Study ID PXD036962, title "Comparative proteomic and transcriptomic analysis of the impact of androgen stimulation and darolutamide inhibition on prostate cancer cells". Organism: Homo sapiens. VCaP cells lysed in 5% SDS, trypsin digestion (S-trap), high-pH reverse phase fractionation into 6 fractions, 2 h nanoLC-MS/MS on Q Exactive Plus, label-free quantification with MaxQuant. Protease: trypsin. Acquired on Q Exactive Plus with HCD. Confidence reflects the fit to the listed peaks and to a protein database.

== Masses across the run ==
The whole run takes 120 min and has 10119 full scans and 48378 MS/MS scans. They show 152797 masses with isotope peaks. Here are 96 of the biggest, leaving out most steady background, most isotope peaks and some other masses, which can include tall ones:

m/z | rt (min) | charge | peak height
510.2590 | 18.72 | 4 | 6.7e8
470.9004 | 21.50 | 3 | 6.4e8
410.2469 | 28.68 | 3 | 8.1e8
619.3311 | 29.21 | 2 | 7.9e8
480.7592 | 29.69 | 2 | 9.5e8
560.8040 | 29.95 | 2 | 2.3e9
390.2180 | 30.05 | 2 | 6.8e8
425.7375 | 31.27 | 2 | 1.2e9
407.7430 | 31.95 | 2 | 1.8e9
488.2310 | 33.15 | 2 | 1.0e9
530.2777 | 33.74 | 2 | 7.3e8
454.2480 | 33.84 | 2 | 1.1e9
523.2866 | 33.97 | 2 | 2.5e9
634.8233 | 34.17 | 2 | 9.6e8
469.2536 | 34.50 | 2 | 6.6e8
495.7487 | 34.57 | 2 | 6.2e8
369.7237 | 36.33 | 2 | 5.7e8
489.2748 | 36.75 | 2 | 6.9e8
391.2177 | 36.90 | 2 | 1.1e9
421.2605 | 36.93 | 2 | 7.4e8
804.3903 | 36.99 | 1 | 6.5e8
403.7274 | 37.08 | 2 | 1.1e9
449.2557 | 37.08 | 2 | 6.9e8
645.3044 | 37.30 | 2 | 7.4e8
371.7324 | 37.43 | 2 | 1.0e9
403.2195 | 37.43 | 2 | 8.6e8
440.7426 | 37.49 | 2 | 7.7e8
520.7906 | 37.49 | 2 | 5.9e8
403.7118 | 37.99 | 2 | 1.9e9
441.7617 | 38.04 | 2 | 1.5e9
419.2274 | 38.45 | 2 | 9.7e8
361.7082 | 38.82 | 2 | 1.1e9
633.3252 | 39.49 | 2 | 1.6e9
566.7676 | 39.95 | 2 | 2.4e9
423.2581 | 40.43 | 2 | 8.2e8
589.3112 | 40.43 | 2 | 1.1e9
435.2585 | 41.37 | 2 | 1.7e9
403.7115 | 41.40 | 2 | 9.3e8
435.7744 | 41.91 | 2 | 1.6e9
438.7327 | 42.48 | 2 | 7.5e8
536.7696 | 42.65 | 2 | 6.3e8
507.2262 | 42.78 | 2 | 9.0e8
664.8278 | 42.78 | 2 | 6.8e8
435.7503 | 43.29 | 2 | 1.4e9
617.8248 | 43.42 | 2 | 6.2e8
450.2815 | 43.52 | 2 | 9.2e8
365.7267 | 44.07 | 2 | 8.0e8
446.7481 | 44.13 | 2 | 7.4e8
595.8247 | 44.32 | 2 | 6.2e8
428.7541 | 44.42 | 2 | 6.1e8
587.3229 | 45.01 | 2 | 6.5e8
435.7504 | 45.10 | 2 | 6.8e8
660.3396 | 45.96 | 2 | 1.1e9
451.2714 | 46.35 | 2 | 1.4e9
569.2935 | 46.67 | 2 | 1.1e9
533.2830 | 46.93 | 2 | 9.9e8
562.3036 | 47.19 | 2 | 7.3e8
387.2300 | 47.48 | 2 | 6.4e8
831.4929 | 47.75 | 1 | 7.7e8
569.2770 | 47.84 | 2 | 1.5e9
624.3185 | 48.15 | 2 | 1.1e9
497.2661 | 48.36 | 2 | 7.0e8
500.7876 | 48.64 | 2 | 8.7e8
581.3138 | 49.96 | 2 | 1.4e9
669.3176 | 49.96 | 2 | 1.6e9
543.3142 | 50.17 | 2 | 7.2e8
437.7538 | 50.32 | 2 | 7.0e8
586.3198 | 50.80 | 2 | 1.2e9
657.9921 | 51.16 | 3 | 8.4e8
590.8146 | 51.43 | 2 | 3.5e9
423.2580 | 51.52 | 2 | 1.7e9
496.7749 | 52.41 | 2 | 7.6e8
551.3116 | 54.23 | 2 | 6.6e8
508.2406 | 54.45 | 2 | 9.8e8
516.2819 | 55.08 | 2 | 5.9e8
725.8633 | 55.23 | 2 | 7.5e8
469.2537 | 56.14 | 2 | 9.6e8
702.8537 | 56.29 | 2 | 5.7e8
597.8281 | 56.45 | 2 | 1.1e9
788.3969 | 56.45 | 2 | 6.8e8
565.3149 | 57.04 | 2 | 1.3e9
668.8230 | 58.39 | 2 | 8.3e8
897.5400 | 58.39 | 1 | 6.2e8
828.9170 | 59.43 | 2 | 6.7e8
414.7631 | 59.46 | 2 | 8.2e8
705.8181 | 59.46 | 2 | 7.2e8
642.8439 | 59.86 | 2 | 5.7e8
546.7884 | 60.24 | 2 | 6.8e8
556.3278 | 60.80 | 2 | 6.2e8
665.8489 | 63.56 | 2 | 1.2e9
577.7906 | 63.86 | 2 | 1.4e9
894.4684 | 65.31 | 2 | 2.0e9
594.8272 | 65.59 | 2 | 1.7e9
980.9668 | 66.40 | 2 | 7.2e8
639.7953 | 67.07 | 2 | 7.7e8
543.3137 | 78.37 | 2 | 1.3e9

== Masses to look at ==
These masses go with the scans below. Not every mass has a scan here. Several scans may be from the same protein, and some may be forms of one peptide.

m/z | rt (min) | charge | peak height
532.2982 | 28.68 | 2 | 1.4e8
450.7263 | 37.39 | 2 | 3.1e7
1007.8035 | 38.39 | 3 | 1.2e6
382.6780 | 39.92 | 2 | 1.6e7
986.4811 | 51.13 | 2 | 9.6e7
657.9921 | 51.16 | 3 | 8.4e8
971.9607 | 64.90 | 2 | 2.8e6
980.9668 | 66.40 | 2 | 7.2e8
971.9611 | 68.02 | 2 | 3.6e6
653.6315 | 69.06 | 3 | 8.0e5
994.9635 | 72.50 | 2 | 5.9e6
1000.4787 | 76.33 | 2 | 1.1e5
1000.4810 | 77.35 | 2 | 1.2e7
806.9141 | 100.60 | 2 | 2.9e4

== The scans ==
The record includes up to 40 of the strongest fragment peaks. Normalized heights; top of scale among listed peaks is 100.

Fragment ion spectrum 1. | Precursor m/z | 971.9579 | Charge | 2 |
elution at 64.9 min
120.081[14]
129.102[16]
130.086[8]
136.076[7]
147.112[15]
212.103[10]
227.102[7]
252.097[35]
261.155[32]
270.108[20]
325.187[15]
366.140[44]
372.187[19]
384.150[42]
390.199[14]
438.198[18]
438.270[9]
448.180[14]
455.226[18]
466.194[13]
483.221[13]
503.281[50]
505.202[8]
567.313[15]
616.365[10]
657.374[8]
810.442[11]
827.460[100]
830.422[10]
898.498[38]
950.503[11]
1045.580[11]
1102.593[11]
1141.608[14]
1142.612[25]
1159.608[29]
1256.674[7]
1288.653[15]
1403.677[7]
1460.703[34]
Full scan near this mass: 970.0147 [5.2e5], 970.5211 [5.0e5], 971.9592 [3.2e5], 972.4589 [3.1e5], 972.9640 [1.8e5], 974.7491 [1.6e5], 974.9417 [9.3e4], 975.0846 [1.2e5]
What each peak is: 827.460 (y7), 503.281 (y4), 366.140 (b4-H2O), 384.150 (b4), 898.498 (y8), 252.097 (b3-H2O), 1460.703 (y14), 261.155 (y2), 1159.608 (y11), 270.108 (b3), 372.187 (y3-H2O), 455.226 (a5), 129.102 (y1-H2O), 567.313 (int PNILE), 325.187 (int PNI), 147.112 (y1), 1288.653 (y12), 390.199 (y3), 1141.608 (y11-H2O), 120.081 (immonium F), 466.194 (b5-NH3), 483.221 (b5), 1102.593 (y10), 810.442 (y7-NH3), 616.365 (y5), 212.103 (int PN), 438.270 (int PNIL), 130.086 (y1-NH3), 1403.677 (y13)
Candidates:
- D(-h2o)ATNVGDEGGFAPNILENK (likely)
- DAT(-h2o)NVGDEGGFAPNILENK (unlikely)
The fragments leave the site open.

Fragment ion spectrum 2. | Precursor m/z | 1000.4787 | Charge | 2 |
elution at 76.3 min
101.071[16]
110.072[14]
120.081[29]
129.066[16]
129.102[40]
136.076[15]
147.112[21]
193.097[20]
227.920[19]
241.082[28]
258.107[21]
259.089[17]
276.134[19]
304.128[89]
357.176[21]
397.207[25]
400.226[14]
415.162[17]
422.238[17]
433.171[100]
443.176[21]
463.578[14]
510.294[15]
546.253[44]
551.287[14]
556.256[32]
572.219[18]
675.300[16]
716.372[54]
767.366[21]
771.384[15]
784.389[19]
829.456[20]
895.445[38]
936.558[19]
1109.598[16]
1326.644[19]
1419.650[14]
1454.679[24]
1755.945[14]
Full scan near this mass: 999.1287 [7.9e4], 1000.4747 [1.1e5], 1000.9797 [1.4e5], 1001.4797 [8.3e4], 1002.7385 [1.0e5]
What each peak is: 433.171 (b3), 304.128 (b2), 546.253 (b4), 129.102 (y1-H2O), 895.445 (y7), 120.081 (immonium F), 241.082 (int EE-H2O), 1454.679 (y12), 767.366 (y6), 258.107 (int QE), 147.112 (y1), 276.134 (a2), 784.389 (y13^2+), 422.238 (y3), 415.162 (b3-H2O), 259.089 (int EE), 101.071 (immonium Q), 1109.598 (y9), 675.300 (b5), 551.287 (y4)
Candidates:
- (fo)-FQELESETLKSEEFQK (probable)

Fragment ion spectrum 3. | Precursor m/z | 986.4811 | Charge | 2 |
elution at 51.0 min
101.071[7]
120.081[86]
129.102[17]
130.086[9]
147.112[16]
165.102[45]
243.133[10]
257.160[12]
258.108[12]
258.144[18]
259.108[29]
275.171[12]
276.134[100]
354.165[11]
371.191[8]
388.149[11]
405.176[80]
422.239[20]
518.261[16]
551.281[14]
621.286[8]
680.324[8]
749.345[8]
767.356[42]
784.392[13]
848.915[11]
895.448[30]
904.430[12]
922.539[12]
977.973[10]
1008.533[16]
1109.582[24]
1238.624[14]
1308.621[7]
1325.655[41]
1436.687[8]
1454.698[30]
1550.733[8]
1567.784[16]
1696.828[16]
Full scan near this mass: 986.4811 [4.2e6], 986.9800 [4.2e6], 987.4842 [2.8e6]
Compared with scan 2, this peptide measures about 28.00 Da lighter. Shared peaks include that scan's y1, y3, y4, y6, y7, y9, y12 and y13^2+. Moved by the same mass: that scan's b2 to 276.134, b3 to 405.176, b4 to 518.261.
What each peak is: 276.134 (b2), 120.081 (immonium F), 405.176 (b3), 767.356 (y6), 1325.655 (y11), 895.448 (y7), 1454.698 (y12), 259.108 (b2-NH3), 1109.582 (y9), 422.239 (y3), 258.144 (y2-NH3), 129.102 (y1-H2O), 518.261 (b4), 1567.784 (y13), 147.112 (y1), 1696.828 (y14), 1008.533 (y8), 1238.624 (y10), 551.281 (y4), 784.392 (y13^2+), 258.108 (int QE), 275.171 (y2), 257.160 (y2-H2O), 848.915 (y14^2+), 388.149 (b3-NH3), 977.973 (p-NH3^2+), 243.133 (int EL), 130.086 (y1-NH3), 371.191 (int QEL), 749.345 (y6-H2O), 1436.687 (y12-H2O), 680.324 (y5), 101.071 (immonium Q), 1308.621 (y11-NH3)
Candidates:
- FQELESETLKSEEFQK (confident)

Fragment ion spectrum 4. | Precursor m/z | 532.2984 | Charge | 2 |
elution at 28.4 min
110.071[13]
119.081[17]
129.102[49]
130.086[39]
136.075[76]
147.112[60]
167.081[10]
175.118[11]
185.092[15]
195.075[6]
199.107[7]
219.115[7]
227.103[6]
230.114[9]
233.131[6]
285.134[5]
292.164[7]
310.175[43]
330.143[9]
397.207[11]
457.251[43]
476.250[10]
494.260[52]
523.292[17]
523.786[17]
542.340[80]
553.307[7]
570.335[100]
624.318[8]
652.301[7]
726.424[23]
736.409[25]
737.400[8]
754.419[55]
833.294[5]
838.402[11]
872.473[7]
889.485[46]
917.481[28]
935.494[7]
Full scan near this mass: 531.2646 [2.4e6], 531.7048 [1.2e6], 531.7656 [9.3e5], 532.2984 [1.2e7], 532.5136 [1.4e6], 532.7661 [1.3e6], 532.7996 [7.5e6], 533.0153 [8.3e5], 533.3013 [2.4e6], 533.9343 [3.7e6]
What each peak is: 570.335 (b5), 542.340 (a5), 136.075 (immonium Y), 147.112 (y1), 754.419 (b7), 494.260 (y4), 129.102 (y1-H2O), 889.485 (a8), 310.175 (y2), 457.251 (b4), 130.086 (y1-NH3), 917.481 (b8), 736.409 (b7-H2O), 726.424 (a7), 523.292 (p-H2O^2+), 523.786 (p-NH3^2+), 185.092 (int PS), 397.207 (y3), 476.250 (y4-H2O), 167.081 (int PS-H2O), 230.114 (int TQ), 553.307 (b5-NH3), 292.164 (y2-H2O)
Candidates:
- RATQIPSYK (confident)

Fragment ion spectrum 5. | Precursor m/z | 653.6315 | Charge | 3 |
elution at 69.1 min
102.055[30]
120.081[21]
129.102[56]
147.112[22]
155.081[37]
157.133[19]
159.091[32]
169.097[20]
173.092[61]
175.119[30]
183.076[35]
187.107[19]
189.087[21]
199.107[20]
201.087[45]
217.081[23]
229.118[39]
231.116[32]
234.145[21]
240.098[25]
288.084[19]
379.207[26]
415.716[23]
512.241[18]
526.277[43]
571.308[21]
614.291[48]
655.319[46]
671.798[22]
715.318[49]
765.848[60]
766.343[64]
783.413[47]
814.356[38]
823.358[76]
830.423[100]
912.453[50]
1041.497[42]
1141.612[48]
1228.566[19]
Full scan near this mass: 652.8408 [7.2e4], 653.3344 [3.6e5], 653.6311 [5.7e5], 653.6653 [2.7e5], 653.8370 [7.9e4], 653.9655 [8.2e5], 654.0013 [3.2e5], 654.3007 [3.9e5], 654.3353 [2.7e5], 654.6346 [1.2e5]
What each peak is: 823.358 (y13^2+), 766.343 (y12^2+ M+1), 173.092 (a2), 765.848 (y12^2+), 912.453 (y7), 715.318 (y11^2+), 614.291 (y9^2+), 783.413 (y6), 655.319 (y5), 201.087 (b2), 526.277 (y4), 1041.497 (y8), 229.118 (int LD), 814.356 (y13-H2O^2+), 183.076 (b2-H2O), 159.091 (immonium W), 102.055 (a1), 175.119 (y1), 379.207 (y3), 217.081 (int DT), 120.081 (immonium F), 189.087 (int TS)
Candidates:
- EALDTSDWEEKEFGFR (confident)

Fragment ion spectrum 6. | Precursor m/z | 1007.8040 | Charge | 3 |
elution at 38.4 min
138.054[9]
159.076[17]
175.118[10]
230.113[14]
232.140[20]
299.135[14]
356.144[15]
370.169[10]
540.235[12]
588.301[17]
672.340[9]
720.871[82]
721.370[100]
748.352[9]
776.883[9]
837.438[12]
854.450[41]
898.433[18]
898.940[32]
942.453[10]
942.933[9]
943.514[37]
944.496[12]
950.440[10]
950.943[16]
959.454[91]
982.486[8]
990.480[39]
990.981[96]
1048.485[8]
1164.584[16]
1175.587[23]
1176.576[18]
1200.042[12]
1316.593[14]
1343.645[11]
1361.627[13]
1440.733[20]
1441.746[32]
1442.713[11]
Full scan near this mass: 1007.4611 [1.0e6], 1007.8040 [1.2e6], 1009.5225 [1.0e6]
What each peak is: 721.370 (y14^2+ M+1), 990.981 (y19^2+ M+1), 720.871 (y14^2+), 854.450 (y8), 990.480 (y19^2+), 1441.746 (y14 M+1), 898.940 (y17^2+ M+1), 1175.587 (y11), 1440.733 (y14), 232.140 (y2), 898.433 (y17^2+), 159.076 (b2), 588.301 (y11^2+), 356.144 (int PEE), 299.135 (b4-H2O), 230.113 (b3), 370.169 (b5-H2O), 175.118 (y1), 672.340 (y13^2+), 776.883 (y15-NH3^2+)
Candidates:
- TGASASFNSTDPSPEEPPAPSHPHTSSLGR via the M+3 peak (likely)
- TGASASFN(deam)STDPSPEEPPAPSHPHTSSLGR via the M+2 peak (unlikely)
Either deamidation, or the instrument picked a heavier isotope.

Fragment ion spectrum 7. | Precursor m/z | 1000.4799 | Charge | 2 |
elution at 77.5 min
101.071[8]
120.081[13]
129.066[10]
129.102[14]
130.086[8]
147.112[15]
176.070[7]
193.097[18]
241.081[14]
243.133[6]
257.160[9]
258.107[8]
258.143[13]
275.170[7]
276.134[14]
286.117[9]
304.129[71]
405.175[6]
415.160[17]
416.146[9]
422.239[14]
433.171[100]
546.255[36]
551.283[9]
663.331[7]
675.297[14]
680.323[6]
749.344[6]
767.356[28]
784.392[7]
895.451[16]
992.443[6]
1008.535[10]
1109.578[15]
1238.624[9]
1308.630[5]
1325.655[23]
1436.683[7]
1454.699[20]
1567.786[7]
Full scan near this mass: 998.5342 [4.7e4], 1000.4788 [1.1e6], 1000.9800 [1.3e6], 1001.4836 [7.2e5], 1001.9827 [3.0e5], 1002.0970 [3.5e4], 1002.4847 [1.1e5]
The same precursor as scan 2. The peaks in common include that scan's y1, y3, y4, y6, y7, y9, y12 and y13^2+.
What each peak is: 433.171 (b3), 304.129 (b2), 546.255 (b4), 767.356 (y6), 1325.655 (y11), 1454.699 (y12), 415.160 (b3-H2O), 895.451 (y7), 1109.578 (y9), 147.112 (y1), 129.102 (y1-H2O), 675.297 (b5), 422.239 (y3), 276.134 (a2), 120.081 (immonium F), 258.143 (y2-NH3), 1008.535 (y8), 1238.624 (y10), 551.283 (y4), 286.117 (b2-H2O), 416.146 (b3-NH3), 257.160 (y2-H2O), 258.107 (int QE), 101.071 (immonium Q), 130.086 (y1-NH3), 275.170 (y2), 176.070 (b1), 784.392 (y13^2+), 1567.786 (y13), 1436.683 (y12-H2O), 663.331 (y11^2+), 405.175 (a3), 243.133 (int EL), 680.323 (y5), 749.344 (y6-H2O), 1308.630 (y11-NH3)
Candidates:
- (fo)-FQELESETLKSEEFQK (probable)

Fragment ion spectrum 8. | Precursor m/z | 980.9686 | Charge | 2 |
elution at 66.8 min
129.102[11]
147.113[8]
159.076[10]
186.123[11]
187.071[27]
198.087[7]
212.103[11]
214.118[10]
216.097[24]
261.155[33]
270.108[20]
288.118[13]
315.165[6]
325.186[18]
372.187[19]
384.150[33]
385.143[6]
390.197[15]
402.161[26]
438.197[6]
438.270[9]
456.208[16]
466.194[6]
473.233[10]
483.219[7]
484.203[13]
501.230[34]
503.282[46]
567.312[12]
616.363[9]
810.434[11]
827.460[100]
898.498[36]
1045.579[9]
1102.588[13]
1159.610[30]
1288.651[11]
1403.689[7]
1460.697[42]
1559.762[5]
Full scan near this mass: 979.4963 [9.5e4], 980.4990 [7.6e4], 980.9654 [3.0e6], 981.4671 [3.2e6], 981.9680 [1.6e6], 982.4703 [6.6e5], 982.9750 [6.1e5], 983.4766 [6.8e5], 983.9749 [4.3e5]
What each peak is: 827.460 (y7), 503.282 (y4), 1460.697 (y14), 898.498 (y8), 501.230 (b5), 384.150 (b4-H2O), 261.155 (y2), 1159.610 (y11), 187.071 (b2), 402.161 (b4), 216.097 (int TN), 270.108 (b3-H2O), 372.187 (y3-H2O), 325.186 (int PNI), 390.197 (y3), 1102.588 (y10), 288.118 (b3), 484.203 (b5-NH3), 567.312 (int PNILE), 810.434 (y7-NH3), 212.103 (int PN), 1288.651 (y12), 186.123 (int NV-CO), 129.102 (y1-H2O), 473.233 (a5), 159.076 (a2), 214.118 (int NV), 616.363 (y5), 438.270 (int PNIL), 147.113 (y1), 198.087 (int TN-H2O), 483.219 (b5-H2O), 1403.689 (y13), 315.165 (int TNV), 1559.762 (y15)
Candidates:
- DATNVGDEGGFAPNILENK (confident)

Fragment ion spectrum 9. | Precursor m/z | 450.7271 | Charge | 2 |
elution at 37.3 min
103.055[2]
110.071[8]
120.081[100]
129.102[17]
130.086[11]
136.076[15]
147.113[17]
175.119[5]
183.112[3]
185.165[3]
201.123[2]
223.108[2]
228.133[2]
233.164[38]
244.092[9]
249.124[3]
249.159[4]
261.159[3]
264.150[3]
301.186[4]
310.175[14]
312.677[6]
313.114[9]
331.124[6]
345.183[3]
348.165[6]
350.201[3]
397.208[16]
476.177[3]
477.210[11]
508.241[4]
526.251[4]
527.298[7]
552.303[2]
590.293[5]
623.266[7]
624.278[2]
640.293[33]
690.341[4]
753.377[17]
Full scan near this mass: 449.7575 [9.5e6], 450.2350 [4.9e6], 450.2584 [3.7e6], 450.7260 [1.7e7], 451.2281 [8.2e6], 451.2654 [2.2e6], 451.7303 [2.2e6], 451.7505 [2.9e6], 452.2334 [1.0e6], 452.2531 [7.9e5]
What each peak is: 120.081 (immonium F), 233.164 (a2), 640.293 (y5), 753.377 (y6), 129.102 (y1-H2O), 147.113 (y1), 397.208 (y3), 136.076 (immonium Y), 310.175 (y2), 130.086 (y1-NH3), 313.114 (int NES-H2O), 244.092 (int NE), 623.266 (y5-NH3), 331.124 (int NES), 526.251 (y4), 508.241 (y4-H2O), 261.159 (b2), 228.133 (int LN)
Candidates:
- FLNESYK (confident)

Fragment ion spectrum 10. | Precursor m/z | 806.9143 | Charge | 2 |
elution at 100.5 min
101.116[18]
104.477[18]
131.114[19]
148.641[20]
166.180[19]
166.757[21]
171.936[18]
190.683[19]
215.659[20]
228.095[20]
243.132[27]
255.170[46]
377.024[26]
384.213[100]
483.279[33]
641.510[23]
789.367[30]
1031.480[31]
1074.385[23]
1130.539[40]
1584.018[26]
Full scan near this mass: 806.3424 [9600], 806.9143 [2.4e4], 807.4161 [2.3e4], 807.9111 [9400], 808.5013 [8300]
What each peak is: 384.213 (b3), 255.170 (b2), 1130.539 (y9), 483.279 (b4), 1031.480 (y8), 789.367 (y6), 243.132 (int LE)
Candidates:
- (fo)-ILEVVNQIQDEER (possible)

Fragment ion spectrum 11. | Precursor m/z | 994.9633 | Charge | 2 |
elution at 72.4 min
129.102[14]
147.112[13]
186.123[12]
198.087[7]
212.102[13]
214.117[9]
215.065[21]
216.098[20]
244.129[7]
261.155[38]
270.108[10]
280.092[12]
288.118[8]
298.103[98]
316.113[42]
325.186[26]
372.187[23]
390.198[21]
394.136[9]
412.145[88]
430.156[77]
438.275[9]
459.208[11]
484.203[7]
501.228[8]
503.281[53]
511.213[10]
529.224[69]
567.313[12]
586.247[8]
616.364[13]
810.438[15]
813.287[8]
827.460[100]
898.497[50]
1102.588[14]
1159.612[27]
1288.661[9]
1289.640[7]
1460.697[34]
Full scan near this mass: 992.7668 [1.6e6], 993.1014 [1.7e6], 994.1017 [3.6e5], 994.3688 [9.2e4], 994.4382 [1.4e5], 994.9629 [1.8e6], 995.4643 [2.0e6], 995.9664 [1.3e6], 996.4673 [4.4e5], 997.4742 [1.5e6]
Relative to scan 8, this peptide measures about 27.99 Da heavier. The peaks in common include that scan's y4, y5, y7, y8, y10, y11, y12 and y14. Moved by the same mass: scan 8's b2 to 215.065, b3 to 316.113, b4 to 430.156, b5 to 529.224.
What each peak is: 827.460 (y7), 298.103 (b3-H2O), 412.145 (b4-H2O), 430.156 (b4), 529.224 (b5), 503.281 (y4), 898.497 (y8), 316.113 (b3), 261.155 (y2), 1460.697 (y14), 1159.612 (y11), 325.186 (int PNI), 372.187 (y3-H2O), 390.198 (y3), 215.065 (b2), 216.098 (int TN), 810.438 (y7-NH3), 1102.588 (y10), 129.102 (y1-H2O), 212.102 (int PN), 616.364 (y5), 147.112 (y1), 186.123 (int NV-CO), 567.313 (int PNILE), 511.213 (b5-H2O), 214.117 (int NV), 1288.661 (y12), 586.247 (b6), 813.287 (b8-NH3), 288.118 (a3), 501.228 (a5), 244.129 (y2-NH3), 198.087 (int TN-H2O)
Candidates:
- (fo)-DATNVGDEGGFAPNILENK (probable)

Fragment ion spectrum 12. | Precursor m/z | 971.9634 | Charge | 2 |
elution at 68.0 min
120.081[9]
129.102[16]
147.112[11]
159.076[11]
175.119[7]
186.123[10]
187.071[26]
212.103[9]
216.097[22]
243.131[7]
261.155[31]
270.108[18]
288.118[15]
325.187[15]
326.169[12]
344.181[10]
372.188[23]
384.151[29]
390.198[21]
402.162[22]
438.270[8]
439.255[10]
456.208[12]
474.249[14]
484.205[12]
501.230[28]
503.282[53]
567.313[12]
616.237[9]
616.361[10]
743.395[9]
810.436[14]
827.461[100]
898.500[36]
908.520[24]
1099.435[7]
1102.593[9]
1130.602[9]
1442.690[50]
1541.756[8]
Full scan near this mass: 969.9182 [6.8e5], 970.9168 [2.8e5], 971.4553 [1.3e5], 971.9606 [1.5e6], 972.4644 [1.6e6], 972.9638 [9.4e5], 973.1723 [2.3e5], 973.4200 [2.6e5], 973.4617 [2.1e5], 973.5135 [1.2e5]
Relative to scan 8, the neutral mass is about 18.01 Da lighter. The peaks in common include that scan's y1, y2, y3, y4, y5, y7, y8 and y10. Moved by the same mass: scan 8's y14 to 1442.690, y15 to 1541.756.
What each peak is: 827.461 (y7), 503.282 (y4), 1442.690 (y14), 898.500 (y8), 261.155 (y2), 384.151 (b4-H2O), 501.230 (b5), 187.071 (b2), 372.188 (y3-H2O), 216.097 (int TN), 402.162 (b4), 390.198 (y3), 270.108 (b3-H2O), 129.102 (y1-H2O), 288.118 (b3), 325.187 (int PNI), 810.436 (y7-NH3), 484.205 (b5-NH3), 567.313 (int PNILE), 159.076 (a2), 147.112 (y1), 616.361 (y5), 212.103 (int PN), 1102.593 (y10), 120.081 (immonium F), 1541.756 (y15), 438.270 (int PNIL), 1099.435 (b12-NH3)
Candidates:
- DATNVGD(-h2o)EGGFAPNILENK (possible)
- DATNVGDE(-h2o)GGFAPNILENK (unlikely)
The fragments leave the site open.

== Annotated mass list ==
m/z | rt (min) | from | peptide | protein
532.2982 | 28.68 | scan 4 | RATQIPSYK | ACP3
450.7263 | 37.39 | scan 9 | FLNESYK | ACP3
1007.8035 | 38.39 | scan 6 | TGASASFNSTDPSPEEPPAPSHPHTSSLGR via the M+3 peak (uncertain) | SHROOM3
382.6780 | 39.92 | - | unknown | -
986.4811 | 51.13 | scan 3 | FQELESETLKSEEFQK | ACP3
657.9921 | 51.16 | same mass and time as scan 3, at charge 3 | FQELESETLKSEEFQK | ACP3
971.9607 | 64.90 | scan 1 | D(-h2o)ATNVGDEGGFAPNILENK (site uncertain) | ENO1
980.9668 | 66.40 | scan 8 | DATNVGDEGGFAPNILENK | ENO1
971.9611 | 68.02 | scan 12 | DATNVGD(-h2o)EGGFAPNILENK (site uncertain) | ENO1
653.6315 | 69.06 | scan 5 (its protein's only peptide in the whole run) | EALDTSDWEEKEFGFR | ACD (rests on one peptide)
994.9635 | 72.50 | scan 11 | (fo)-DATNVGDEGGFAPNILENK | ENO1
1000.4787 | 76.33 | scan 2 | (fo)-FQELESETLKSEEFQK | ACP3
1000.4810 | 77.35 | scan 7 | (fo)-FQELESETLKSEEFQK | ACP3
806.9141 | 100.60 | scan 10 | (fo)-ILEVVNQIQDEER (only a guess) | ENDOD1, if the peptide is right

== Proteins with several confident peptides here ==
- Scans 2, 3, 4, 7 and 9: 3 peptides of Prostatic acid phosphatase (ACP3, P15309). These scans cover residues 92-98, 164-179 and 273-281 of its 386 residues.